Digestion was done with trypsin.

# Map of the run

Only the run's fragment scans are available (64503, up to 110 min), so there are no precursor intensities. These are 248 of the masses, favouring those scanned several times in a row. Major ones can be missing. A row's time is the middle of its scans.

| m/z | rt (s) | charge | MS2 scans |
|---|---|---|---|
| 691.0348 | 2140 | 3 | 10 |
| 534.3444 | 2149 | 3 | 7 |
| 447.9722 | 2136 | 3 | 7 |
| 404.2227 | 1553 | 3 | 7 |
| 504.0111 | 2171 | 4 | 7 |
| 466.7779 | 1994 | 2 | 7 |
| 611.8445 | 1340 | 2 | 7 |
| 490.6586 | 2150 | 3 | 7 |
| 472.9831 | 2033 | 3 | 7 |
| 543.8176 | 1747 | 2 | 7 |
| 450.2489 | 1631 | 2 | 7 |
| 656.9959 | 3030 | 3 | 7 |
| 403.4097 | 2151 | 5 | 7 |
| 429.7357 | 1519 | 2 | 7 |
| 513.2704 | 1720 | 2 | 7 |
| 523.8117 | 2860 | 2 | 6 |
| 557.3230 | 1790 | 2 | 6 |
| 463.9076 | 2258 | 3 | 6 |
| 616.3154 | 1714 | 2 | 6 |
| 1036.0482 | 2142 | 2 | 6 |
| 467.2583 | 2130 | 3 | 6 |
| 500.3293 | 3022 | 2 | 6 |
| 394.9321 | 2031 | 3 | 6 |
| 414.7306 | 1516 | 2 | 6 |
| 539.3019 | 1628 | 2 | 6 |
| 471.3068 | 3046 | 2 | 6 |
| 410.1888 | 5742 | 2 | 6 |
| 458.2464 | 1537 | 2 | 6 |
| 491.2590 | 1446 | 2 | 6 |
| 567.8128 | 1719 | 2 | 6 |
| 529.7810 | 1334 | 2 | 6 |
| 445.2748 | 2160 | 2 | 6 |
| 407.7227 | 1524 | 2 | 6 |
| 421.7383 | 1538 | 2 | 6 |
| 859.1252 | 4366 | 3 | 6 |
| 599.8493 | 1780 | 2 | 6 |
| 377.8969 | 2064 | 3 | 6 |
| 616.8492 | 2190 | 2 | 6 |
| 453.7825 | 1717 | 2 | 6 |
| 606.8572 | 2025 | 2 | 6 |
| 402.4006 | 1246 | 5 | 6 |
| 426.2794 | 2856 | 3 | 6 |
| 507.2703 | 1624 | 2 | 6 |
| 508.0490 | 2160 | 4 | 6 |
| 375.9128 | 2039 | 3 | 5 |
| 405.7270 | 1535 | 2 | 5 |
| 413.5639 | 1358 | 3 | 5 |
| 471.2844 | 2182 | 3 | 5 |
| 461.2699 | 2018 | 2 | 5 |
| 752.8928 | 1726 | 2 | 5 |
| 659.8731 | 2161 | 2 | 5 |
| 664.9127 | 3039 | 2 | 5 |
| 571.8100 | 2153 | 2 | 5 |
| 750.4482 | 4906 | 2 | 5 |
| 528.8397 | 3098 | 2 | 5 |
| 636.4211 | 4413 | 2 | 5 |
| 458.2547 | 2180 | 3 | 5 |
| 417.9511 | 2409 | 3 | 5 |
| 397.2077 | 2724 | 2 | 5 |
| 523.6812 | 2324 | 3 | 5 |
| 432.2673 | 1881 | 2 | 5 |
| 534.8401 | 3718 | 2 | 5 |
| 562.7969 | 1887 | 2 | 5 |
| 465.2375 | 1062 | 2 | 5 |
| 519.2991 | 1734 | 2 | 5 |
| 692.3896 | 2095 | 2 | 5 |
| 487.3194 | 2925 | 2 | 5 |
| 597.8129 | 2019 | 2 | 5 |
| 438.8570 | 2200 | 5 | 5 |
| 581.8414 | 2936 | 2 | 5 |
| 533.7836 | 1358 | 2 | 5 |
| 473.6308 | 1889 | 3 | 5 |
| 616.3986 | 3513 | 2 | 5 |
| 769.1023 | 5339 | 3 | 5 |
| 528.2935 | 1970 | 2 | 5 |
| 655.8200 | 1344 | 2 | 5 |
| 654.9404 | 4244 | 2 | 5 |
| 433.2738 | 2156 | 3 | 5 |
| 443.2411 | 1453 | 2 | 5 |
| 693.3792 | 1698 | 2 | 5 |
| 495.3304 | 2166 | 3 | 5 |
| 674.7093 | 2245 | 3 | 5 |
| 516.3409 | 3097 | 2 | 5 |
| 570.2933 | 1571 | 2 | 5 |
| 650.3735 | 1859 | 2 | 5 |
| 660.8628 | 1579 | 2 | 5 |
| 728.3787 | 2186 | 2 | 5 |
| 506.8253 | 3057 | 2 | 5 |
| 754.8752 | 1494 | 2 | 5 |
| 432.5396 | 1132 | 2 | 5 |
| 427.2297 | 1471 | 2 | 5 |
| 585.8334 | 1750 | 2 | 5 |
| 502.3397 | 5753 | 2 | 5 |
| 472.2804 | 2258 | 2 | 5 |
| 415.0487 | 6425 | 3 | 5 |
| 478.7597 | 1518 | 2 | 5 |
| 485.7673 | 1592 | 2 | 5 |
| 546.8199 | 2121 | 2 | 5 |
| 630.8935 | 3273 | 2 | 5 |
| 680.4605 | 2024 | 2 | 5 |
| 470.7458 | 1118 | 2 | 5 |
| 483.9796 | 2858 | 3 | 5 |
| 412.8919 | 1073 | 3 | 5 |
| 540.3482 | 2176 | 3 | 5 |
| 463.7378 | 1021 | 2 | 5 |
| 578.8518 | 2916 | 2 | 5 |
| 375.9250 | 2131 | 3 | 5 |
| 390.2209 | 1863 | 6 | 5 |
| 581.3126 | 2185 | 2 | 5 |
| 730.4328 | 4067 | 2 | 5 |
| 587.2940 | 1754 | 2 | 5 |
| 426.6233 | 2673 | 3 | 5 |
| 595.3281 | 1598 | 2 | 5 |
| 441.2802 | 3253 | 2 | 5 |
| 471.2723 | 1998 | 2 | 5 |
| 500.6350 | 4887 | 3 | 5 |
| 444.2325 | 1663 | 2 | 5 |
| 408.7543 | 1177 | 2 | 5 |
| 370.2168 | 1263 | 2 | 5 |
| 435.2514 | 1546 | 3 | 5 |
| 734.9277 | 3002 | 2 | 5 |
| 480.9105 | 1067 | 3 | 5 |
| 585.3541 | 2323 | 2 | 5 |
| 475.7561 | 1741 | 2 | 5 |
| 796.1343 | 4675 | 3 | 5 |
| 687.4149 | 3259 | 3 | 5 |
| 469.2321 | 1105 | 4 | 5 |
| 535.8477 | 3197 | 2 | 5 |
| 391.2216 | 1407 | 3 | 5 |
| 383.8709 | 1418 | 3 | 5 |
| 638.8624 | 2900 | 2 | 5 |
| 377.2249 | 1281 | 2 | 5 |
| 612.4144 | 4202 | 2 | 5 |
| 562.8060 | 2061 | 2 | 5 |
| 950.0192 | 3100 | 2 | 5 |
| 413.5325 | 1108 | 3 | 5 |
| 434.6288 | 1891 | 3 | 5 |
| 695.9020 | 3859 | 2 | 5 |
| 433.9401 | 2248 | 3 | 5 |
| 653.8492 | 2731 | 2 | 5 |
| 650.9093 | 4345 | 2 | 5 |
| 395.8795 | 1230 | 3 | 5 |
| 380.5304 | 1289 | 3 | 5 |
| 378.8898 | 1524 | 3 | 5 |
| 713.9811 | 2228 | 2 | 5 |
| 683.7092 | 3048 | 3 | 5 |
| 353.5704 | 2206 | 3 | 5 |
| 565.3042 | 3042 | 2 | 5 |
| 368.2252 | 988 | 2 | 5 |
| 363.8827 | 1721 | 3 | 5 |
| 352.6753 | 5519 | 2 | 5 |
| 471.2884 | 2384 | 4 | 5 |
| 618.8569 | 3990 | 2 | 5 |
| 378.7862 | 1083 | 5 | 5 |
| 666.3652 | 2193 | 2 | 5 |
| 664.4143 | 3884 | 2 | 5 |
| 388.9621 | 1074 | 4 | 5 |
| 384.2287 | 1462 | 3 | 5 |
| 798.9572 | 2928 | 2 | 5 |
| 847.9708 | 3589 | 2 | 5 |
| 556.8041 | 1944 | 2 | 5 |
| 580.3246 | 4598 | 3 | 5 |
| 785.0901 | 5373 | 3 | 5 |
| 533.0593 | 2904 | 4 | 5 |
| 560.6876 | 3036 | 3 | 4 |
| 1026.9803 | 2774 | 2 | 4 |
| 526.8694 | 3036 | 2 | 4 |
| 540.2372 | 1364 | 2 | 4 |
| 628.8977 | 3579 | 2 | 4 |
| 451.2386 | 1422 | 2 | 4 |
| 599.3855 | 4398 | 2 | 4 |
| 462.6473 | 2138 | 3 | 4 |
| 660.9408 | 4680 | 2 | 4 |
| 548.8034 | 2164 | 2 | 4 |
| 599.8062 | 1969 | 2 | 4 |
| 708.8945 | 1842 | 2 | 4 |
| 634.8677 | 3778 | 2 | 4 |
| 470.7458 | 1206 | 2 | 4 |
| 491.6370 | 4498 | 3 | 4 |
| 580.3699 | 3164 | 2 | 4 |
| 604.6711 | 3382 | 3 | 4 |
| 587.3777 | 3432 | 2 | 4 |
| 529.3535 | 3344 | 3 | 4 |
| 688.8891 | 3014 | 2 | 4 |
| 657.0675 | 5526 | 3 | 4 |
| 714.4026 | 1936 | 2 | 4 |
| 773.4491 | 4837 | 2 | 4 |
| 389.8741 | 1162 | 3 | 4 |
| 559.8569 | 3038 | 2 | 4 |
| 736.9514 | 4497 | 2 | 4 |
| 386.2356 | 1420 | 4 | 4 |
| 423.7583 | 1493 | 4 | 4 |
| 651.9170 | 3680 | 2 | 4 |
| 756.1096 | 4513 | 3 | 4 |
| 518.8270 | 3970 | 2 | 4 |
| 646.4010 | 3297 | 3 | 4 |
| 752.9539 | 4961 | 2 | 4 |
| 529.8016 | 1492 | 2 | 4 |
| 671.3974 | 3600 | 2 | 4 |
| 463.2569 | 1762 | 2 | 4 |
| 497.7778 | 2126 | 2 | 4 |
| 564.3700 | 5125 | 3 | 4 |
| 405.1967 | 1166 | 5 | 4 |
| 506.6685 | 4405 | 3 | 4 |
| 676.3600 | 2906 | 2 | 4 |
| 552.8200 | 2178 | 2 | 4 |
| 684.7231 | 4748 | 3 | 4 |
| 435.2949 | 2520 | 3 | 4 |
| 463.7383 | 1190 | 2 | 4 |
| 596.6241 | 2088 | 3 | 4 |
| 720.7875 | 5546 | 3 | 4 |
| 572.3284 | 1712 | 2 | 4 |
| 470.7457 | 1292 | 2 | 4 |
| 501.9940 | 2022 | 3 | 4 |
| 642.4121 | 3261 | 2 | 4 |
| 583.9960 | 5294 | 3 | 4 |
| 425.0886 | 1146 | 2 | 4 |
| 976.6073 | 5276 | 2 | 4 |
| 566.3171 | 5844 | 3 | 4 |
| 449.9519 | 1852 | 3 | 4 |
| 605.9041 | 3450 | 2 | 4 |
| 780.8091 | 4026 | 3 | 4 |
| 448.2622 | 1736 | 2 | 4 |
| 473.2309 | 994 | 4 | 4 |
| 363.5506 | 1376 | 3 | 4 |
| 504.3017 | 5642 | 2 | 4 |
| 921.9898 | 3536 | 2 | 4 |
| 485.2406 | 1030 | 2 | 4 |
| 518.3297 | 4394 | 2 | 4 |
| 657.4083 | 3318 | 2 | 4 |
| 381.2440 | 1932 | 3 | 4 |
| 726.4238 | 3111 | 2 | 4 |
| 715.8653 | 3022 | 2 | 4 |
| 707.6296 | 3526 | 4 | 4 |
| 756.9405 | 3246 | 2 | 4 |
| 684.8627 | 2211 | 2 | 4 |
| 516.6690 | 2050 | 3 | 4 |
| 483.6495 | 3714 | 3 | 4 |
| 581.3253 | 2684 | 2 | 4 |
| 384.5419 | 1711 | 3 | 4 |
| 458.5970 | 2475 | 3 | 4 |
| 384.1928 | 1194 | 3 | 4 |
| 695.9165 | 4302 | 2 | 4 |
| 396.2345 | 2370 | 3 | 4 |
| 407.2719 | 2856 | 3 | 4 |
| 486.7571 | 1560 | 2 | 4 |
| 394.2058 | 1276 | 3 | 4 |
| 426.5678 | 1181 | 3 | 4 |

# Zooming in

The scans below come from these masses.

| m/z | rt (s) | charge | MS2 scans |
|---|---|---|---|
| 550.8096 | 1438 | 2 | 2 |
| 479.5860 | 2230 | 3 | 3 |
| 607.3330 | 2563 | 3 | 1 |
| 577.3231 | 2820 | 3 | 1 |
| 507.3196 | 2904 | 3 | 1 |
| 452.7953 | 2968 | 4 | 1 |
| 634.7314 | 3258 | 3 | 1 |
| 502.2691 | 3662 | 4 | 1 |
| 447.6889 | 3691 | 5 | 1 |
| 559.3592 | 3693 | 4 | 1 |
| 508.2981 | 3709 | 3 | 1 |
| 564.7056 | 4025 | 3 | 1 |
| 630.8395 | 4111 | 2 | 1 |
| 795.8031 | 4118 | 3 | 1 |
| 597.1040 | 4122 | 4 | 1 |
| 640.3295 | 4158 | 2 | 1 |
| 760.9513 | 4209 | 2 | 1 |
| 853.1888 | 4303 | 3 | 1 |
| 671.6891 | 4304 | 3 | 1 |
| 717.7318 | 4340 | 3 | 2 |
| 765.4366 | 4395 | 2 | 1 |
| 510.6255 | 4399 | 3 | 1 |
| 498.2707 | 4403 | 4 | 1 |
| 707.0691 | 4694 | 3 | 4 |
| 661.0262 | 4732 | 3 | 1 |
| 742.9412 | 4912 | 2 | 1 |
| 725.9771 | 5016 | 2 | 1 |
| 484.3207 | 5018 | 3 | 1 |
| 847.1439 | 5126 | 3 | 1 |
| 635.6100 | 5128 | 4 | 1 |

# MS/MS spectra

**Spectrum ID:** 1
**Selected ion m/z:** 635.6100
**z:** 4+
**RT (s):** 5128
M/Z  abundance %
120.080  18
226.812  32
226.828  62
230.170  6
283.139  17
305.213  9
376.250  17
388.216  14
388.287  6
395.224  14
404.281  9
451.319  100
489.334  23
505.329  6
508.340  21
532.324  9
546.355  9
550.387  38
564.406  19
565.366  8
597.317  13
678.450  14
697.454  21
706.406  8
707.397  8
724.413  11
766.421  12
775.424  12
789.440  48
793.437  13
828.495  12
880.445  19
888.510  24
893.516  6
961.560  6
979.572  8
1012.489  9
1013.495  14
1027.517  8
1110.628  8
Fragment annotation:
- y(1) +K(tmtpro), 451.32
- y(2) +V, 550.39
- y(3) +F, 697.45
- y(4) +M, 828.50
- y(7) +PGQ, 1110.63
- b(1) +(tmtpro)-A, 376.25
- b(2) +L, 489.33
- b(3) +G, 546.36
- b(5) +QD, 789.44
- b(6) +V, 888.51
- int PGQ, 283.14
- immonium F, 120.08
- whole tag, 305.21
Putative peptide: (tmtpro)-ALGQDVLTNVNPGQMFVK(tmtpro)
Certainty: high, 99%
Runners-up: none found

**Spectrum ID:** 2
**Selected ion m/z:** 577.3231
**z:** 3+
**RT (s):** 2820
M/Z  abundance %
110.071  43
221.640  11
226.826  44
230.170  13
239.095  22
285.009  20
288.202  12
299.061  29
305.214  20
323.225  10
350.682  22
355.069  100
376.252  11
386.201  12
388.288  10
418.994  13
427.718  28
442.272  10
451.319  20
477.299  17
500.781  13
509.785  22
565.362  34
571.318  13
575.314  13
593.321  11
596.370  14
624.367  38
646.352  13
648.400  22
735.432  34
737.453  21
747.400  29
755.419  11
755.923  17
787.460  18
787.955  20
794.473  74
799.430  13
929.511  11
Fragment annotation:
- y(1) +K(tmtpro), 451.32
- y(3) +GG, 565.36
- y(5) +SM(ox), 799.43
- b(1) +(tmtpro)-A, 376.25
- b(2) +T, 477.30
- b(3) +F, 624.37
- b(4) +I, 737.45
- b(5) +G, 794.47
- b(7)++ +HS, 509.79
- y(4)-CH4SO, 648.40
- y(5)-CH4SO, 735.43
- y(7)-CH4SO, 929.51
- b(7)-H2O++, 500.78
- a(3), 596.37
- parent-H2O+++, 571.32
- immonium H, 110.07
- whole tag, 305.21
Putative peptide: (tmtpro)-ATFIGHSM(ox)GGK(tmtpro)
Certainty: high, 99%
Runners-up: none found

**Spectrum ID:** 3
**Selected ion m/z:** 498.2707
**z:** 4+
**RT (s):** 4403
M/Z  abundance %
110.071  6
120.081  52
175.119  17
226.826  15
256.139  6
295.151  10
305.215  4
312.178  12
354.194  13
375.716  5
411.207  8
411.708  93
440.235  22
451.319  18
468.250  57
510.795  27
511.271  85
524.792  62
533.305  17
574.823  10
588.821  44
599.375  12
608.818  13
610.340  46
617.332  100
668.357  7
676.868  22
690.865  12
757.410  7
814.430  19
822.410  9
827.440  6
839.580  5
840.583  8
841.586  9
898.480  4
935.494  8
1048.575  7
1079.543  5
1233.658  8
Fragment annotation:
- y(1) +R, 175.12
- y(2) +H, 312.18
- y(3) +Q, 440.24
- y(4) +A, 511.27
- y(4)++, 256.14
- y(5) +V, 610.34
- y(6) +F, 757.41
- y(7) +G, 814.43
- b(3)++ +(tmtpro)-RMD, 354.19
- b(4) +D, 822.41
- b(4)++, 411.71
- b(5) +L, 935.49
- b(5)++, 468.25
- b(6) +L, 1048.58
- b(6)++, 524.79
- b(7)++ +Q, 588.82
- b(8) +G, 1233.66
- b(8)++, 617.33
- b(9)++ +F, 690.87
- y(2)-NH3, 295.15
- b(8)-NH3++, 608.82
- immonium H, 110.07
- immonium F, 120.08
- whole tag, 305.22
Putative peptide: (tmtpro)-RMDDLLQGFVAQHR
Certainty: high, 99%
Runners-up: none found

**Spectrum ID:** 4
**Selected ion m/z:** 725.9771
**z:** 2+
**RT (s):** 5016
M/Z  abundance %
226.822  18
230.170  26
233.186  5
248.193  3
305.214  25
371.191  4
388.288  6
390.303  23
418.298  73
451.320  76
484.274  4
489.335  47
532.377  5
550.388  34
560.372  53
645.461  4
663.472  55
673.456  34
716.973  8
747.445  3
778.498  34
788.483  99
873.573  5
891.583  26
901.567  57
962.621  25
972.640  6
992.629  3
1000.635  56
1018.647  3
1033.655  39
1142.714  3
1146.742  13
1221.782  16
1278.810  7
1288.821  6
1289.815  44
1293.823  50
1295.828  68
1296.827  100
Fragment annotation:
- y(1) +K(tmtpro), 451.32
- y(2) +V, 550.39
- y(3) +L, 663.47
- y(4) +D, 778.50
- y(5) +L, 891.58
- y(6) +A, 962.62
- y(7) +A, 1033.66
- b(1) +(tmtpro)-L, 418.30
- b(2) +A, 489.34
- b(3) +A, 560.37
- b(4) +L, 673.46
- b(5) +D, 788.48
- b(6) +L, 901.57
- b(7) +V, 1000.64
- y(3)-H2O, 645.46
- y(5)-H2O, 873.57
- a(1), 390.30
- a(3), 532.38
- a(7), 972.64
- parent-H2O++, 716.97
- int AALD, 371.19
- whole tag, 305.21
Putative peptide: (tmtpro)-LAALDLVK(tmtpro)
Certainty: high, 99%
Runners-up: none found

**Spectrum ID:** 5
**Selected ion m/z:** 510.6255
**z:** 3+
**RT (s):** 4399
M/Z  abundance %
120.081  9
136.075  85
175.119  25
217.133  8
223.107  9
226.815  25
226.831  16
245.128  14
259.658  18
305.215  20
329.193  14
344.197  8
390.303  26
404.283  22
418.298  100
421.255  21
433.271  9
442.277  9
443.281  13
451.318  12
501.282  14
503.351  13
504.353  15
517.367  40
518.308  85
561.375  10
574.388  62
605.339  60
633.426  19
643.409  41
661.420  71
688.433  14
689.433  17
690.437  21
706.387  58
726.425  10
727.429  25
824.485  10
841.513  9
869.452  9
Fragment annotation:
- y(1) +R, 175.12
- y(3) +FV, 421.26
- y(4) +P, 518.31
- y(4)++, 259.66
- y(5) +S, 605.34
- y(6) +T, 706.39
- y(7) +Y, 869.45
- b(1) +(tmtpro)-L, 418.30
- b(2) +V, 517.37
- b(3) +G, 574.39
- b(4) +S, 661.42
- b(5) +Y, 824.49
- y(4)-NH3, 501.28
- b(4)-H2O, 643.41
- a(1), 390.30
- a(4), 633.43
- int PF-CO, 217.13
- int PF, 245.13
- int PFV, 344.20
- immonium F, 120.08
- immonium Y, 136.08
- whole tag, 305.22
Putative peptide: (tmtpro)-LVGSYTSPFVR
Certainty: high, 99%
Runners-up: none found
Apparently also in the isolation window: (tmtpro)-VVGQLGQVLGPR/3 at m/z 509.65, with y(3) 329.19, y(4) 442.28, b(2) 503.35, b(4) 688.43, y(7) 726.43

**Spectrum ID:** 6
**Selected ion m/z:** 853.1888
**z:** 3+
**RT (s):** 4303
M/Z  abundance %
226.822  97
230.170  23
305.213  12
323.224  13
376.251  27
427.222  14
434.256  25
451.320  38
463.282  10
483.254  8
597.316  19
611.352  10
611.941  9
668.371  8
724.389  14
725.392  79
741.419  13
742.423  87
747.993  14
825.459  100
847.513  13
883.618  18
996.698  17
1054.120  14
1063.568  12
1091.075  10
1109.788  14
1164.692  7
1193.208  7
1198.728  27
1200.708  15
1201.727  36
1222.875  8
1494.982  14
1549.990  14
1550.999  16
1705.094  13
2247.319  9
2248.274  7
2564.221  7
Fragment annotation:
- y(1) +K(tmtpro), 451.32
- y(2) +K(tmtpro), 883.62
- y(3) +L, 996.70
- y(4) +L, 1109.79
- y(5) +L, 1222.88
- y(5)++, 611.94
- y(8) +SGQ, 1494.98
- y(8)++, 747.99
- y(10) +PI, 1705.09
- b(1) +(tmtpro)-E, 434.26
- b(2) +Y, 597.32
- b(3) +Q, 725.39
- b(6) +QPI, 1063.57
- b(13)++, 1054.12
- parent-NH3+++, 847.51
- int PISGQ, 483.25
- whole tag, 305.21
Putative peptide: (tmtpro)-EYQQPISGQLLLK(tmtpro)K(tmtpro)
Certainty: high, 99%
Runners-up: none found

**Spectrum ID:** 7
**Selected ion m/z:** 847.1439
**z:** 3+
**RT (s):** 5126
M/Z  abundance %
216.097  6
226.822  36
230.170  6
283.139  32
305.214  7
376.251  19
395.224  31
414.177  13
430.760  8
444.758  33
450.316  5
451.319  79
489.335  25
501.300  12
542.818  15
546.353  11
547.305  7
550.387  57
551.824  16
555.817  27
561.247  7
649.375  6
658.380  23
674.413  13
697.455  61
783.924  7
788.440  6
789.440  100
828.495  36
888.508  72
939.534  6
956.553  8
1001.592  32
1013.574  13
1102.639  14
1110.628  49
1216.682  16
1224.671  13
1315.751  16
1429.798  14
The same neutral mass as scan 1, in a different charge state and at about the same time. Recurring here: scan 1's b(3), b(5), b(6), y(1), y(2), y(3), y(4) and y(7).
Fragment annotation:
- y(1) +K(tmtpro), 451.32
- y(2) +V, 550.39
- y(3) +F, 697.46
- y(4) +M, 828.50
- y(5) +Q, 956.55
- y(6) +G, 1013.57
- y(7) +P, 1110.63
- y(7)++, 555.82
- y(8) +N, 1224.67
- b(1) +(tmtpro)-A, 376.25
- b(2) +L, 489.34
- b(3) +G, 546.35
- b(4) +Q, 674.41
- b(5) +D, 789.44
- b(6) +V, 888.51
- b(7) +L, 1001.59
- b(8) +T, 1102.64
- b(9) +N, 1216.68
- b(10) +V, 1315.75
- b(11) +N, 1429.80
- y(5)-NH3, 939.53
- y(7)-NH3++, 547.31
- int TN, 216.10
- int PGQ, 283.14
- int PGQM, 414.18
- int PGQMF, 561.25
- whole tag, 305.21
Putative peptide: (tmtpro)-ALGQDVLTNVNPGQMFVK(tmtpro)
Certainty: high, 99%
Runners-up: none found

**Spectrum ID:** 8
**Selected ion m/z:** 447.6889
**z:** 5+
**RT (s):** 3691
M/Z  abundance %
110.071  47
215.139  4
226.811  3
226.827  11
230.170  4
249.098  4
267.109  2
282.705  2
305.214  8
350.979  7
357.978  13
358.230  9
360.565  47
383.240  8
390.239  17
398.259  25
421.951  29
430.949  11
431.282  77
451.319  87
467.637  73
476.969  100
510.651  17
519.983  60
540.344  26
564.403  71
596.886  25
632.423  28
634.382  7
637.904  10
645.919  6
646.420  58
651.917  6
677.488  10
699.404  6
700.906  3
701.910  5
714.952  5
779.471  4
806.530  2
Fragment annotation:
- y(1) +K(tmtpro), 451.32
- y(2) +L, 564.40
- y(2)++, 282.71
- y(3) +I, 677.49
- y(4) +E, 806.53
- b(4)++, 540.34
- b(4)+++, 360.57
- b(5)++ +L, 596.89
- b(5)+++, 398.26
- b(6)++ +V, 646.42
- b(6)+++, 431.28
- b(7)++ +H, 714.95
- b(7)+++, 476.97
- b(8)++ +E, 779.47
- b(8)+++, 519.98
- b(6)-NH3++, 637.90
- int HE-H2O, 249.10
- int HE, 267.11
- immonium H, 110.07
- whole tag, 305.21
Putative peptide: (tmtpro)-K(tmtpro)RADLVHEILK(tmtpro)
Certainty: high, 99%
Runners-up: none found

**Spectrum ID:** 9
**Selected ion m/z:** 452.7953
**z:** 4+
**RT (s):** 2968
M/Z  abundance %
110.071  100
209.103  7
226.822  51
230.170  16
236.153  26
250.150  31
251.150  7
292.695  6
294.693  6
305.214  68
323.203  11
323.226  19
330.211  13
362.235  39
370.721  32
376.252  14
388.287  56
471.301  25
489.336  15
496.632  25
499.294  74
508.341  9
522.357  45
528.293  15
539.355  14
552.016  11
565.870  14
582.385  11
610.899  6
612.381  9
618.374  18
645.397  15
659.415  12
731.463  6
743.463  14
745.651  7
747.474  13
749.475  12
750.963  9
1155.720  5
Fragment annotation:
- y(2)++ +HK(tmtpro), 294.69
- y(3) +G, 645.40
- y(3)++, 323.20
- y(4)++ +K(tmtpro), 539.36
- b(1) +(tmtpro)-A, 376.25
- b(2) +I, 489.34
- b(3) +E, 618.37
- b(4) +L, 731.46
- b(5)++ +K(tmtpro), 582.39
- b(6)++ +G, 610.90
- immonium H, 110.07
- whole tag, 305.21
Putative peptide: (tmtpro)-AIELK(tmtpro)GHK(tmtpro)
Certainty: high, 99%
Runners-up: none found

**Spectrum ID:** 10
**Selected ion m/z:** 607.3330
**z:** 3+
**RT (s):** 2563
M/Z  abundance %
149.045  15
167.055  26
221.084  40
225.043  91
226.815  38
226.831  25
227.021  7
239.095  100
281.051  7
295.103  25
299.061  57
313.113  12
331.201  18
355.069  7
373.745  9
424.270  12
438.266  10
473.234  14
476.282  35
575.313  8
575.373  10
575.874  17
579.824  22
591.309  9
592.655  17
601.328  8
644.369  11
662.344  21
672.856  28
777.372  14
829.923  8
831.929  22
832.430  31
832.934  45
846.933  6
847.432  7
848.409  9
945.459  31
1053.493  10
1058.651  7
Fragment annotation:
- y(4), 476.28
- y(5) +D, 591.31
- y(6) +A, 662.34
- y(7) +N(deam), 777.37
- y(8) +A, 848.41
- y(9) +P, 945.46
- y(9)++, 473.23
- b(3)++ +(tmtpro)-RAE, 331.20
- b(5)++ +IT, 438.27
- b(8)++ +PAN(deam), 579.82
- b(10)++ +AD, 672.86
- b(3)-NH3, 644.37
- parent-H2O+++, 601.33
Putative peptide: (tmtpro)-RAEITPAN(deam)ADTVTR
Certainty: high, 99%
Runners-up: none found

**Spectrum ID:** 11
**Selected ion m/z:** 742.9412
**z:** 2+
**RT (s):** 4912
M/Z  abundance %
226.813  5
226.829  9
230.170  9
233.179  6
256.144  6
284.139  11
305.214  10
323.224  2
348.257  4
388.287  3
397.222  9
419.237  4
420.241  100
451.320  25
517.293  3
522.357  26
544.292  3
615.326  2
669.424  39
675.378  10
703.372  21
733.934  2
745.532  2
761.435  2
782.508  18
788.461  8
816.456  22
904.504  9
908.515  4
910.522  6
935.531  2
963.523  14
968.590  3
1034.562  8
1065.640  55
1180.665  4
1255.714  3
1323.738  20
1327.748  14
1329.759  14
Fragment annotation:
- y(1) +K(tmtpro), 451.32
- y(2) +A, 522.36
- y(3) +F, 669.42
- y(4) +L, 782.51
- y(5) +W, 968.59
- y(6) +P, 1065.64
- b(1) +(tmtpro)-D, 420.24
- b(2) +P, 517.29
- b(3) +W, 703.37
- b(4) +L, 816.46
- b(5) +F, 963.52
- b(6) +A, 1034.56
- a(3), 675.38
- a(4), 788.46
- a(5), 935.53
- parent-H2O++, 733.93
- int PW-CO, 256.14
- int PW, 284.14
- int PWL, 397.22
- int PWLF, 544.29
- int PWLFA, 615.33
- whole tag, 305.21
Putative peptide: (tmtpro)-DPWLFAK(tmtpro)
Certainty: high, 99%
Runners-up: none found

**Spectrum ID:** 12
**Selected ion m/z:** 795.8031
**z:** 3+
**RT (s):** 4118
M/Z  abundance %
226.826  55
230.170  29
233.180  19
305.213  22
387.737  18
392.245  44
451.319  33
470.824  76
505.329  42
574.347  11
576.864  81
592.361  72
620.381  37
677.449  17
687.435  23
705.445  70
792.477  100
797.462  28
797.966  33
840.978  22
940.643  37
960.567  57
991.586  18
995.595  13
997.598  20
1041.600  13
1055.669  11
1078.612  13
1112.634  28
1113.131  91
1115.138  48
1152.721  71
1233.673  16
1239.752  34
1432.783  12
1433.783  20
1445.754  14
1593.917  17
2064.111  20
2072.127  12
Fragment annotation:
- y(1) +K(tmtpro), 451.32
- y(3) +GK(tmtpro), 940.64
- y(3)++, 470.82
- y(4) +D, 1055.67
- y(5) +P, 1152.72
- y(5)++, 576.86
- y(6) +S, 1239.75
- y(6)++, 620.38
- y(9) +PAW, 1593.92
- y(9)++, 797.46
- y(10)++ +S, 840.98
- b(1) +(tmtpro)-S, 392.25
- b(2) +I, 505.33
- b(3) +S, 592.36
- b(4) +I, 705.45
- b(5) +S, 792.48
- b(7) +PA, 960.57
- b(9) +WS, 1233.67
- b(11) +PD, 1445.75
- b(3)-H2O, 574.35
- b(4)-H2O, 687.44
- a(4), 677.45
- whole tag, 305.21
- y(9)++ isotope, 797.97
Putative peptide: (tmtpro)-SISISPAWSPDGK(tmtpro)K(tmtpro)
Certainty: high, 99%
Runners-up: none found

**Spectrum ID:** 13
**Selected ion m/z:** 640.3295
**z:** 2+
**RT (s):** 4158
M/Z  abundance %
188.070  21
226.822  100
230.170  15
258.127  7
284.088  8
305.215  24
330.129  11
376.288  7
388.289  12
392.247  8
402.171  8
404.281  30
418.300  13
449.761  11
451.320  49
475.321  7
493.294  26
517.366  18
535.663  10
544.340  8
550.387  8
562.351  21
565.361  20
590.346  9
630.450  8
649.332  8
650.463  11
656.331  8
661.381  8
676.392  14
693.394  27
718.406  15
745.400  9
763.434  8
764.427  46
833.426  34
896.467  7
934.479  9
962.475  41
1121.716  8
Fragment annotation:
- b(1) +(tmtpro)-S, 392.25
- b(2) +T, 493.29
- b(3) +P, 590.35
- b(4) +A, 661.38
- b(5) +G, 718.41
- b(6) +D, 833.43
- b(7) +E, 962.48
- a(3), 562.35
- a(7), 934.48
- whole tag, 305.22
Putative peptide: (tmtpro)-STPAGDEIW
Certainty: high, 99%
Runners-up: none found

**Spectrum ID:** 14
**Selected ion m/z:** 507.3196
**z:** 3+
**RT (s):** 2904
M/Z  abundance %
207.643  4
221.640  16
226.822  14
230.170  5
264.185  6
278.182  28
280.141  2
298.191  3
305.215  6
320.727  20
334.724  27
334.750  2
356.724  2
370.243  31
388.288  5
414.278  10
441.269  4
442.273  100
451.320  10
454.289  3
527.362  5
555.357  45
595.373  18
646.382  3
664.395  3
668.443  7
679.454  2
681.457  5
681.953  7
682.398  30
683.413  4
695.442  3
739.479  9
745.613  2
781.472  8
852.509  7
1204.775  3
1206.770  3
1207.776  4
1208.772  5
Fragment annotation:
- y(1) +K(tmtpro), 451.32
- y(3) +SG, 595.37
- y(3)++, 298.19
- y(4) +S, 682.40
- y(5) +V, 781.47
- y(6) +A, 852.51
- b(1) +(tmtpro)-H, 442.27
- b(1)++, 221.64
- b(2) +I, 555.36
- b(2)++, 278.18
- b(3) +I, 668.44
- b(3)++, 334.72
- b(4) +A, 739.48
- b(4)++, 370.24
- y(4)-H2O, 664.40
- b(6)-H2O++, 454.29
- a(1), 414.28
- a(2), 527.36
- whole tag, 305.22
Putative peptide: (tmtpro)-HIIAVSSGK(tmtpro)
Certainty: high, 99%
Runners-up: none found

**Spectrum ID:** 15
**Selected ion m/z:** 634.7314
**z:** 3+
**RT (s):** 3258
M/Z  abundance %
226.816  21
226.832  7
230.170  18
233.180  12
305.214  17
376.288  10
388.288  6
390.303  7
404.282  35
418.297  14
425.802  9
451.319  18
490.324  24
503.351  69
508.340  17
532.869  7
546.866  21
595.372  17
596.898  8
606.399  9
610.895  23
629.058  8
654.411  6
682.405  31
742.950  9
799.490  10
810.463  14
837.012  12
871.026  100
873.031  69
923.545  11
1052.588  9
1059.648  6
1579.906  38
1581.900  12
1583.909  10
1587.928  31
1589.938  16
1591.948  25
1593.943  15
Fragment annotation:
- y(1) +K(tmtpro), 451.32
- y(2) +G, 508.34
- y(3) +S, 595.37
- y(4) +S, 682.41
- y(5) +Q, 810.46
- y(6) +L, 923.55
- y(7) +E, 1052.59
- y(8)++ +K(tmtpro), 742.95
- b(1) +(tmtpro)-L, 418.30
- b(2)++ +K(tmtpro), 425.80
- b(3)++ +E, 490.32
- b(4)++ +L, 546.87
- b(5)++ +Q, 610.90
- b(6)++ +S, 654.41
- a(1), 390.30
- parent-NH3+++, 629.06
- whole tag, 305.21
Putative peptide: (tmtpro)-LK(tmtpro)ELQSSGK(tmtpro)
Certainty: high, 99%
Runners-up: none found

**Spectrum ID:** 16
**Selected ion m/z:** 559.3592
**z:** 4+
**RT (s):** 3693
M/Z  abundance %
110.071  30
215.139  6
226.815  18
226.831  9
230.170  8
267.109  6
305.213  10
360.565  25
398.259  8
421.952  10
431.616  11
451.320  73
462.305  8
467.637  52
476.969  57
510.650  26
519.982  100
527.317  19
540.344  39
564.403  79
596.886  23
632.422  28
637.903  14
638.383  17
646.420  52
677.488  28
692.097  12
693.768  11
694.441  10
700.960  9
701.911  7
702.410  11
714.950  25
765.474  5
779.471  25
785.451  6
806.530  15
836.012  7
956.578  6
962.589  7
The same neutral mass as scan 8, in a different charge state and at about the same time. Recurring here: that scan's b(7)++, b(7)+++, b(8)++, b(8)+++, y(1), y(2), y(3) and y(4).
Fragment annotation:
- y(1) +K(tmtpro), 451.32
- y(2) +L, 564.40
- y(3) +I, 677.49
- y(4) +E, 806.53
- b(4)++, 540.34
- b(4)+++, 360.57
- b(5)++ +L, 596.89
- b(5)+++, 398.26
- b(6)++ +V, 646.42
- b(7)++ +H, 714.95
- b(7)+++, 476.97
- b(8)++ +E, 779.47
- b(8)+++, 519.98
- b(9)++ +I, 836.01
- b(6)-NH3++, 637.90
- int HE, 267.11
- immonium H, 110.07
- whole tag, 305.21
Putative peptide: (tmtpro)-K(tmtpro)RADLVHEILK(tmtpro)
Certainty: high, 99%
Runners-up: none found

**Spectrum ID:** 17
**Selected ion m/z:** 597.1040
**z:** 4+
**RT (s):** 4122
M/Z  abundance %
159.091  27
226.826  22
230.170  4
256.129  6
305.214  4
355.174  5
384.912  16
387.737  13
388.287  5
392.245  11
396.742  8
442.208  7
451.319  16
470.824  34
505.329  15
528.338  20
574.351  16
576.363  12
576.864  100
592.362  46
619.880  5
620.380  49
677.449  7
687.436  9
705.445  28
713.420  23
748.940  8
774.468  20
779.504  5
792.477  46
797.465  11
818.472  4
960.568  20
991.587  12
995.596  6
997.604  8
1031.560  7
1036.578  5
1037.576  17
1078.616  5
Same neutral mass as scan 12, in a different charge state and at about the same time. Shared peaks include scan 12's b(4), b(5), b(7), y(1), y(3)++, y(5)++, y(6)++ and y(9)++.
Fragment annotation:
- y(1) +K(tmtpro), 451.32
- y(3)++ +GK(tmtpro), 470.82
- y(4)++ +D, 528.34
- y(5)++ +P, 576.86
- y(5)+++, 384.91
- y(6)++ +S, 620.38
- y(7)++ +W, 713.42
- y(8)++ +A, 748.94
- y(9)++ +P, 797.47
- b(1) +(tmtpro)-S, 392.25
- b(2) +I, 505.33
- b(3) +S, 592.36
- b(4) +I, 705.45
- b(5) +S, 792.48
- b(7) +PA, 960.57
- b(3)-H2O, 574.35
- b(4)-H2O, 687.44
- b(5)-H2O, 774.47
- a(4), 677.45
- int SPA, 256.13
- int PAW, 355.17
- int SPAW, 442.21
- immonium W, 159.09
- whole tag, 305.21
Putative peptide: (tmtpro)-SISISPAWSPDGK(tmtpro)K(tmtpro)
Certainty: high, 99%
Runners-up: none found

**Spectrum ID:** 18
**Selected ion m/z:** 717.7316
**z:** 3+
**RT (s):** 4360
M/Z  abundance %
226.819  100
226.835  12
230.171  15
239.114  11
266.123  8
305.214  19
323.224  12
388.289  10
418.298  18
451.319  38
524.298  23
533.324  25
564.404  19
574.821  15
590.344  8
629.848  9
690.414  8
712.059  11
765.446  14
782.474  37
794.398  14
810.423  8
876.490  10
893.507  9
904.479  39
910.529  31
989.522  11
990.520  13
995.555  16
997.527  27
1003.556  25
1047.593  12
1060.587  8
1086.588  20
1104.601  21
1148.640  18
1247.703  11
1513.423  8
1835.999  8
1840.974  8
Fragment annotation:
- y(1) +K(tmtpro), 451.32
- y(2) +L, 564.40
- y(3) +W(diox), 782.47
- y(4) +Q, 910.53
- y(5) +H, 1047.59
- y(5)++, 524.30
- y(6) +T, 1148.64
- y(6)++, 574.82
- y(7) +V, 1247.70
- b(1) +(tmtpro)-I, 418.30
- b(2) +D, 533.32
- b(3) +G, 590.34
- b(5) +QW, 904.48
- b(6) +V, 1003.56
- b(7) +T, 1104.60
- b(10)++ +HQW(diox), 794.40
- y(3)-NH3, 765.45
- y(4)-NH3, 893.51
- b(7)-H2O, 1086.59
- a(5), 876.49
- parent-NH3+++, 712.06
- int TH, 239.11
- int HQ, 266.12
- whole tag, 305.21
Putative peptide: (tmtpro)-IDGQWVTHQW(diox)LK(tmtpro)
Certainty: fairly high, 90%
Runners-up: none found

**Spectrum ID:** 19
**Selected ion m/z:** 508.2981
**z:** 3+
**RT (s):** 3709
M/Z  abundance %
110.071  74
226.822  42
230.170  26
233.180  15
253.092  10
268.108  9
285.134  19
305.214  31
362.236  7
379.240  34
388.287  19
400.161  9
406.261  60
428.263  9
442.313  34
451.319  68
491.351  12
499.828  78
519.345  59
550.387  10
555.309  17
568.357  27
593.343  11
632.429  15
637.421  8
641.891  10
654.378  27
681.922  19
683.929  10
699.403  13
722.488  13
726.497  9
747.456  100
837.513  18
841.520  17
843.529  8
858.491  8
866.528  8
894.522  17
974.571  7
Fragment annotation:
- y(1) +K(tmtpro), 451.32
- y(2) +V, 550.39
- y(3) +S, 637.42
- b(2) +(tmtpro)-YS, 555.31
- b(3) +V, 654.38
- whole tag, 305.21
Putative peptide: (tmtpro)-YSVMTSVK(tmtpro)
Certainty: fairly high, 90%
Runners-up: none found

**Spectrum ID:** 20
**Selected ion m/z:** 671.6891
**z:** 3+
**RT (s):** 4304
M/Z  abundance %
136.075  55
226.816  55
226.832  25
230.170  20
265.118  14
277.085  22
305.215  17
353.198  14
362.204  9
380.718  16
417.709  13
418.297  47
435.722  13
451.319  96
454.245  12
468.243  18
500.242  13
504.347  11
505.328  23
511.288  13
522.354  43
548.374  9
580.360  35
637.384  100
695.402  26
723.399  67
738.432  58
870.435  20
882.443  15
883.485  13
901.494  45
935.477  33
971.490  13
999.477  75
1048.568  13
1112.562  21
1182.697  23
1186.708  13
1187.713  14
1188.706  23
Fragment annotation:
- y(1) +K(tmtpro), 451.32
- y(2) +E, 580.36
- y(3) +G, 637.38
- y(4) +T, 738.43
- y(5) +Y, 901.49
- b(1) +(tmtpro)-I, 418.30
- b(2) +S, 505.33
- b(3) +W(diox), 723.40
- b(4) +M(ox), 870.44
- b(5) +E, 999.48
- b(6) +I, 1112.56
- y(5)-H2O, 883.49
- b(5)-CH4SO, 935.48
- b(6)-CH4SO, 1048.57
- a(3), 695.40
- int YT, 265.12
- int M(ox)E, 277.09
- immonium Y, 136.08
- whole tag, 305.22
Putative peptide: (tmtpro)-ISW(diox)M(ox)EIYTGEK(tmtpro)
Certainty: fairly high, 90%
Runners-up: none found

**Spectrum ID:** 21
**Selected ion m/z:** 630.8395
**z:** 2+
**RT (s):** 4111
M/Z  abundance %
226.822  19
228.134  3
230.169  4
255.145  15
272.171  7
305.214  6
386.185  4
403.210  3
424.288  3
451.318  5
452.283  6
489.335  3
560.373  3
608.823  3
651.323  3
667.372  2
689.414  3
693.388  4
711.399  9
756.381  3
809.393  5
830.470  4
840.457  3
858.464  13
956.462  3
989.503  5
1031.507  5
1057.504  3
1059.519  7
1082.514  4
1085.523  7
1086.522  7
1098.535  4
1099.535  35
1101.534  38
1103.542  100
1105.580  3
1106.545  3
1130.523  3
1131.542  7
Fragment annotation:
- y(2) +PR, 272.17
- y(3) +M, 403.21
- y(5) +TF, 651.32
- y(7) +TG, 809.39
- b(1) +(tmtpro)-F, 452.28
- b(4) +TGT, 711.40
- b(5) +F, 858.46
- b(6) +M, 989.50
- y(2)-NH3, 255.15
- y(3)-NH3, 386.19
- b(4)-H2O, 693.39
- b(5)-H2O, 840.46
- a(1), 424.29
- a(5), 830.47
- whole tag, 305.21
Putative peptide: (tmtpro)-FTGTFMPR
Certainty: high, 99%
Runners-up: none found

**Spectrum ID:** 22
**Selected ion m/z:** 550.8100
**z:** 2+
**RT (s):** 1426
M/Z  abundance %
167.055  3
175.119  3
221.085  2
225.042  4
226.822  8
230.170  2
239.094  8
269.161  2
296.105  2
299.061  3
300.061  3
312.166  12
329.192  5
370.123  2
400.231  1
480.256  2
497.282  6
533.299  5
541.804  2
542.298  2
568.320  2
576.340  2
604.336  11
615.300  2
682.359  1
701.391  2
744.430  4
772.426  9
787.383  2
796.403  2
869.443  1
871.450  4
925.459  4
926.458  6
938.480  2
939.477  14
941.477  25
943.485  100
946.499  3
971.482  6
Fragment annotation:
- y(1) +R, 175.12
- y(3) +PG, 329.19
- y(4) +A, 400.23
- y(5) +P, 497.28
- y(6) +A, 568.32
- y(7) +N, 682.36
- b(3) +(tmtpro)-GGN, 533.30
- b(4) +A, 604.34
- b(5) +P, 701.39
- b(6) +A, 772.43
- y(3)-NH3, 312.17
- y(5)-NH3, 480.26
- a(4), 576.34
- a(6), 744.43
- parent-H2O++, 541.80
- parent-NH3++, 542.30
Putative peptide: (tmtpro)-GGNAPAPGR
Certainty: high, 99%
Runners-up: none found

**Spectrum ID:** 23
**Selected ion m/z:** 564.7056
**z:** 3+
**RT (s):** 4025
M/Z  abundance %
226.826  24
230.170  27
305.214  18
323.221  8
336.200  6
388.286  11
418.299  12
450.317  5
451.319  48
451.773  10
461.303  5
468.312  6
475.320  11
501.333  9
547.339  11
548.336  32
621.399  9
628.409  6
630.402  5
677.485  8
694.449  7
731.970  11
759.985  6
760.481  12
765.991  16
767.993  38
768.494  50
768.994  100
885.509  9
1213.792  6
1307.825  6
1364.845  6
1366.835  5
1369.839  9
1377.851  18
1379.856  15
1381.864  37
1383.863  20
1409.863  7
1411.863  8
Fragment annotation:
- y(1) +K(tmtpro), 451.32
- y(3) +LL, 677.49
- b(3)++ +(tmtpro)-ALR, 323.22
- b(5)++ +QE, 451.77
- b(8)++ +LLL, 621.40
- b(3)-NH3, 628.41
- b(5)-NH3, 885.51
- whole tag, 305.21
Putative peptide: (tmtpro)-ALRQELLLK(tmtpro)
Certainty: fairly high, 90%
Runners-up: none found

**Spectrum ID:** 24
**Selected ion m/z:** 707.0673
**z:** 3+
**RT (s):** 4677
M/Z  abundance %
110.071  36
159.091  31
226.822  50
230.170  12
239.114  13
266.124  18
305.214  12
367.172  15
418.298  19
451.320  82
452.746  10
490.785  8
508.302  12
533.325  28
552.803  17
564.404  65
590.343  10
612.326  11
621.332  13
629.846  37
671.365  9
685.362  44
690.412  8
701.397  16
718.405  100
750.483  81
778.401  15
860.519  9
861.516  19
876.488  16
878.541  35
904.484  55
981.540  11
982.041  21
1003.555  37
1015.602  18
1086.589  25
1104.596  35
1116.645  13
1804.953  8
Against scan 18, this peptide measures about 31.99 Da lighter. Recurring here: that scan's b(1), b(2), b(3), b(5), b(6), b(7), y(1) and y(2). Moved by the same mass, divided by the ion's charge: scan 18's b(10)++ to 778.40, y(3) to 750.48, y(4) to 878.54, y(5) to 1015.60, y(5)++ to 508.30.
Fragment annotation:
- y(1) +K(tmtpro), 451.32
- y(2) +L, 564.40
- y(3) +W, 750.48
- y(4) +Q, 878.54
- y(5) +H, 1015.60
- y(5)++, 508.30
- y(6) +T, 1116.65
- y(8)++ +WV, 701.40
- b(1) +(tmtpro)-I, 418.30
- b(2) +D, 533.33
- b(3) +G, 590.34
- b(4) +Q, 718.41
- b(5) +W, 904.48
- b(6) +V, 1003.56
- b(7) +T, 1104.60
- b(8)++ +H, 621.33
- b(9)++ +Q, 685.36
- b(10)++ +W, 778.40
- y(4)-NH3, 861.52
- b(7)-H2O, 1086.59
- b(8)-H2O++, 612.33
- a(4), 690.41
- a(5), 876.49
- int TH, 239.11
- int HQ, 266.12
- int THQ, 367.17
- immonium H, 110.07
- immonium W, 159.09
- whole tag, 305.21
Putative peptide: (tmtpro)-IDGQWVTHQWLK(tmtpro)
Certainty: high, 99%
Runners-up: none found

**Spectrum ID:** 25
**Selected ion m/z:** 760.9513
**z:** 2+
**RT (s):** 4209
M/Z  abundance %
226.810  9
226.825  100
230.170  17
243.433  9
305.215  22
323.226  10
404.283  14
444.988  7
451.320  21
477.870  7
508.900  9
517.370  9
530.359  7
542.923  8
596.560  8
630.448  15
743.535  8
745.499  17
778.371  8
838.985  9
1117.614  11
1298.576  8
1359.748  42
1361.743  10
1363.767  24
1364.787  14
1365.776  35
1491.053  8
Fragment annotation:
- y(8), 778.37
- y(11) +LLI, 1117.61
- b(1) +(tmtpro)-V, 404.28
- b(2) +L, 517.37
- b(3) +L, 630.45
- b(4) +I, 743.54
- whole tag, 305.22
Putative peptide: (tmtpro)-VLLISGSEVGSR
Certainty: medium, 80%
Runners-up: none found

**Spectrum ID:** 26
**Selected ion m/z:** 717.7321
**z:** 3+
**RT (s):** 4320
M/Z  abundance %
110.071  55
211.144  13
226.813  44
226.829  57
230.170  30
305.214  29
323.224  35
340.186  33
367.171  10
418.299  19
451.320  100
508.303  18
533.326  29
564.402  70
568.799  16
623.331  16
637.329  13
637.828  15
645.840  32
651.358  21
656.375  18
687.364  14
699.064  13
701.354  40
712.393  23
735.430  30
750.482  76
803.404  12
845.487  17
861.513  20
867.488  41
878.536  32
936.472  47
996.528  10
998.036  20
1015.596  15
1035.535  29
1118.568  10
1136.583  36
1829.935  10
The same precursor as scan 18. A modification may sit on another residue here, which would move the fragments between the two sites. Recurring here: that scan's b(1), b(2), y(1) and y(2).
Fragment annotation:
- y(1) +K(tmtpro), 451.32
- y(2) +L, 564.40
- y(3) +W, 750.48
- y(4) +Q, 878.54
- y(5) +H, 1015.60
- y(5)++, 508.30
- b(1) +(tmtpro)-I, 418.30
- b(2) +D, 533.33
- b(5) +GQW(diox), 936.47
- b(6) +V, 1035.54
- b(7) +T, 1136.58
- b(8)++ +H, 637.33
- b(9)++ +Q, 701.35
- y(4)-NH3, 861.51
- b(7)-H2O, 1118.57
- int THQ, 367.17
- immonium H, 110.07
- whole tag, 305.21
- b(8)++ isotope, 637.83
Putative peptide: (tmtpro)-IDGQW(diox)VTHQWLK(tmtpro)
Certainty: fairly high, 85%
Runners-up: none found

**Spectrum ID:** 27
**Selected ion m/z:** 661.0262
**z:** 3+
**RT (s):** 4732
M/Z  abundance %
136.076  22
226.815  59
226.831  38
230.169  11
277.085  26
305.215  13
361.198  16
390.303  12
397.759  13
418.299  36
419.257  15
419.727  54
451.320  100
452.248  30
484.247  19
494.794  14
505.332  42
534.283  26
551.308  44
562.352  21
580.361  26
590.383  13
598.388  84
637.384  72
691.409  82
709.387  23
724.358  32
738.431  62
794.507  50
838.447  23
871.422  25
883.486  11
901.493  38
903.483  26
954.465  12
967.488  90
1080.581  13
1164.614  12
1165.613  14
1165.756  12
Against scan 20, the neutral mass is about 31.99 Da lighter. The peaks in common include scan 20's b(1), b(2), y(1), y(2), y(3), y(4) and y(5). Shifted by that mass: scan 20's b(3) to 691.41, b(4) to 838.45, b(5) to 967.49, b(6) to 1080.58.
Fragment annotation:
- y(1) +K(tmtpro), 451.32
- y(2) +E, 580.36
- y(3) +G, 637.38
- y(4) +T, 738.43
- y(5) +Y, 901.49
- b(1) +(tmtpro)-I, 418.30
- b(2) +S, 505.33
- b(3) +W, 691.41
- b(4) +M(ox), 838.45
- b(5) +E, 967.49
- b(6) +I, 1080.58
- y(2)-H2O, 562.35
- y(5)-H2O, 883.49
- a(1), 390.30
- int M(ox)E, 277.09
- immonium Y, 136.08
- whole tag, 305.22
Putative peptide: (tmtpro)-ISWM(ox)EIYTGEK(tmtpro)
Certainty: high, 99%
Runners-up: none found

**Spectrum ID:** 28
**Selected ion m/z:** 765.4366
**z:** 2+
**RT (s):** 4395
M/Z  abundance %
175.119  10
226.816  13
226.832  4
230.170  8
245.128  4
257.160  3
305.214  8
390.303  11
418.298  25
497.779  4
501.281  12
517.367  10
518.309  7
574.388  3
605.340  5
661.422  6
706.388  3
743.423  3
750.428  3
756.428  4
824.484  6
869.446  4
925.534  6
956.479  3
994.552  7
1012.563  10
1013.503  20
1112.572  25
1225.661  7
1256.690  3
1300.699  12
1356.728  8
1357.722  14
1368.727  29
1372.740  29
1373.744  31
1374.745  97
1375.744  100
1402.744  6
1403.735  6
Same neutral mass as scan 5, in a different charge state and at about the same time. Shared peaks include that scan's b(3), b(4), b(5), y(1), y(4), y(5), y(6) and y(7).
Fragment annotation:
- y(1) +R, 175.12
- y(4) +PFV, 518.31
- y(5) +S, 605.34
- y(6) +T, 706.39
- y(7) +Y, 869.45
- y(8) +S, 956.48
- y(9) +G, 1013.50
- y(10) +V, 1112.57
- b(1) +(tmtpro)-L, 418.30
- b(2) +V, 517.37
- b(3) +G, 574.39
- b(4) +S, 661.42
- b(5) +Y, 824.48
- b(6) +T, 925.53
- b(7) +S, 1012.56
- b(9) +PF, 1256.69
- y(2)-NH3, 257.16
- y(4)-NH3, 501.28
- b(7)-H2O, 994.55
- a(1), 390.30
- parent-H2O++, 756.43
- whole tag, 305.21
Putative peptide: (tmtpro)-LVGSYTSPFVR
Certainty: high, 99%
Runners-up: none found

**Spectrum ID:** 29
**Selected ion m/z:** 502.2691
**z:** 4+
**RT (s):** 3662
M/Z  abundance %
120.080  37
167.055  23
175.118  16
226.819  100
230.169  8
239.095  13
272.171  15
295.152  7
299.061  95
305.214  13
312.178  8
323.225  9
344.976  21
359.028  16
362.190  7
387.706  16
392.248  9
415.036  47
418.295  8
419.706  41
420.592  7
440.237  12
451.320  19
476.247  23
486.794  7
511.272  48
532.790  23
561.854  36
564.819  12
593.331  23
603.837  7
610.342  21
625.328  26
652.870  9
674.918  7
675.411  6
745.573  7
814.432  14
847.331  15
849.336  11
Relative to scan 3, this peptide measures about 15.99 Da heavier. The peaks in common include scan 3's y(1), y(2), y(3), y(4), y(5) and y(7). Moved by the same mass, divided by the ion's charge: scan 3's b(3)++ to 362.19, b(4)++ to 419.71, b(5)++ to 476.25, b(6)++ to 532.79, b(8)++ to 625.33.
Fragment annotation:
- y(1) +R, 175.12
- y(2) +H, 312.18
- y(3) +Q, 440.24
- y(4) +A, 511.27
- y(5) +V, 610.34
- y(7) +GF, 814.43
- b(3)++ +(tmtpro)-RM(ox)D, 362.19
- b(4)++ +D, 419.71
- b(5)++ +L, 476.25
- b(6)++ +L, 532.79
- b(8)++ +QG, 625.33
- y(2)-NH3, 295.15
- immonium F, 120.08
- whole tag, 305.21
Putative peptide: (tmtpro)-RM(ox)DDLLQGFVAQHR
Certainty: high, 99%
Runners-up: none found

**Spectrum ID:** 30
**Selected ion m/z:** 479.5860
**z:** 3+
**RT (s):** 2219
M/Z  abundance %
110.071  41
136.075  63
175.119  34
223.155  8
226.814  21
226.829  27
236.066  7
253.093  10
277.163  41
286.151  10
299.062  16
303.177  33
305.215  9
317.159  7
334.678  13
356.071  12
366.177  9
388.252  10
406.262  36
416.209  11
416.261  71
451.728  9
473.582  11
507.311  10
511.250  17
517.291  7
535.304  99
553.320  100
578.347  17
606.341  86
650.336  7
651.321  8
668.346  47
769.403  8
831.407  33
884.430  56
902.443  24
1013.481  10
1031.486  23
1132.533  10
Fragment annotation:
- y(1) +R, 175.12
- y(2) +Q, 303.18
- y(3) +L, 416.26
- y(4) +H, 553.32
- y(4)++, 277.16
- y(5) +D, 668.35
- y(5)++, 334.68
- y(6) +Y, 831.41
- y(6)++, 416.21
- y(7) +A, 902.44
- y(7)++, 451.73
- y(8) +E, 1031.49
- b(1) +(tmtpro)-T, 406.26
- b(2) +E, 535.30
- b(3) +A, 606.34
- b(4) +Y, 769.40
- b(5) +D, 884.43
- b(6)++ +H, 511.25
- y(2)-NH3, 286.15
- y(5)-H2O, 650.34
- y(5)-NH3, 651.32
- y(8)-H2O, 1013.48
- b(2)-H2O, 517.29
- a(2), 507.31
- a(3), 578.35
- parent-H2O+++, 473.58
- int DH, 253.09
- int DHL, 366.18
- immonium H, 110.07
- immonium Y, 136.08
- whole tag, 305.22
Putative peptide: (tmtpro)-TEAYDHLQR
Certainty: high, 99%
Runners-up: none found

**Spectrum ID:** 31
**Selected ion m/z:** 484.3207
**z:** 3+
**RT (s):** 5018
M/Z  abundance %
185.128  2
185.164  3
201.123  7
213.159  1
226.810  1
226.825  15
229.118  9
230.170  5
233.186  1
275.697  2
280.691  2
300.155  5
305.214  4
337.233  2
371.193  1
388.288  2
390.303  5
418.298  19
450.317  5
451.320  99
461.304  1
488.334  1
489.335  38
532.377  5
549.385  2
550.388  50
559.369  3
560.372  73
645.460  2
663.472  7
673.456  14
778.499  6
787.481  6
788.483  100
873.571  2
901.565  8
The same neutral mass as scan 4, at another charge and at about the same time. Shared peaks include scan 4's b(3), b(4), b(5), b(6), y(1), y(2), y(3) and y(4).
Fragment annotation:
- y(1) +K(tmtpro), 451.32
- y(2) +V, 550.39
- y(2)++, 275.70
- y(3) +L, 663.47
- y(4) +D, 778.50
- b(1) +(tmtpro)-L, 418.30
- b(2) +A, 489.34
- b(3) +A, 560.37
- b(4) +L, 673.46
- b(5) +D, 788.48
- b(6) +L, 901.57
- y(3)-H2O, 645.46
- y(5)-H2O, 873.57
- a(1), 390.30
- a(3), 532.38
- int AL, 185.13
- int LV-CO, 185.16
- int LD-CO, 201.12
- int LV, 213.16
- int LD, 229.12
- int ALD, 300.16
- int AALD, 371.19
- whole tag, 305.21
Putative peptide: (tmtpro)-LAALDLVK(tmtpro)
Certainty: high, 99%
Runners-up: none found

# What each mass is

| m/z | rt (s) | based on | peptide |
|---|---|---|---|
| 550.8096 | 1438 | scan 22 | (tmtpro)-GGNAPAPGR |
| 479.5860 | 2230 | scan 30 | (tmtpro)-TEAYDHLQR |
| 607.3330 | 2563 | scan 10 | (tmtpro)-RAEITPAN(deam)ADTVTR |
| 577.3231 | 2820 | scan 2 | (tmtpro)-ATFIGHSM(ox)GGK(tmtpro) |
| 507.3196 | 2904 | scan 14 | (tmtpro)-HIIAVSSGK(tmtpro) |
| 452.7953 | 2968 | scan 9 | (tmtpro)-AIELK(tmtpro)GHK(tmtpro) |
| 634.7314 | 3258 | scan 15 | (tmtpro)-LK(tmtpro)ELQSSGK(tmtpro) |
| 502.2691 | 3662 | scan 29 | (tmtpro)-RM(ox)DDLLQGFVAQHR |
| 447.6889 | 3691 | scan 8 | (tmtpro)-K(tmtpro)RADLVHEILK(tmtpro) |
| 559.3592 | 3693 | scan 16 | (tmtpro)-K(tmtpro)RADLVHEILK(tmtpro) |
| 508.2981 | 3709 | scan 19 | (tmtpro)-YSVMTSVK(tmtpro) |
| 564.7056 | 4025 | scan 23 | (tmtpro)-ALRQELLLK(tmtpro) |
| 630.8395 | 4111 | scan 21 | (tmtpro)-FTGTFMPR |
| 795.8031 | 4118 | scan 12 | (tmtpro)-SISISPAWSPDGK(tmtpro)K(tmtpro) |
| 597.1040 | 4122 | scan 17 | (tmtpro)-SISISPAWSPDGK(tmtpro)K(tmtpro) |
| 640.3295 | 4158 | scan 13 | (tmtpro)-STPAGDEIW |
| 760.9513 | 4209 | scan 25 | (tmtpro)-VLLISGSEVGSR (uncertain) |
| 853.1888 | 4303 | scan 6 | (tmtpro)-EYQQPISGQLLLK(tmtpro)K(tmtpro) |
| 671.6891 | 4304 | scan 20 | (tmtpro)-ISW(diox)M(ox)EIYTGEK(tmtpro) |
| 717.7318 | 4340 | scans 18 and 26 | (tmtpro)-IDGQWVTHQW(diox)LK(tmtpro) |
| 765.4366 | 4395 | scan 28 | (tmtpro)-LVGSYTSPFVR |
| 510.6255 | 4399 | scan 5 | (tmtpro)-LVGSYTSPFVR |
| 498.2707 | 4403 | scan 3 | (tmtpro)-RMDDLLQGFVAQHR |
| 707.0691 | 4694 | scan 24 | (tmtpro)-IDGQWVTHQWLK(tmtpro) |
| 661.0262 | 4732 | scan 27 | (tmtpro)-ISWM(ox)EIYTGEK(tmtpro) |
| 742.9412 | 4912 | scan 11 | (tmtpro)-DPWLFAK(tmtpro) |
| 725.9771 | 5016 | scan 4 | (tmtpro)-LAALDLVK(tmtpro) |
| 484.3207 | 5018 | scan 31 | (tmtpro)-LAALDLVK(tmtpro) |
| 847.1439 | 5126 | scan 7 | (tmtpro)-ALGQDVLTNVNPGQMFVK(tmtpro) |
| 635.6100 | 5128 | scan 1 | (tmtpro)-ALGQDVLTNVNPGQMFVK(tmtpro) |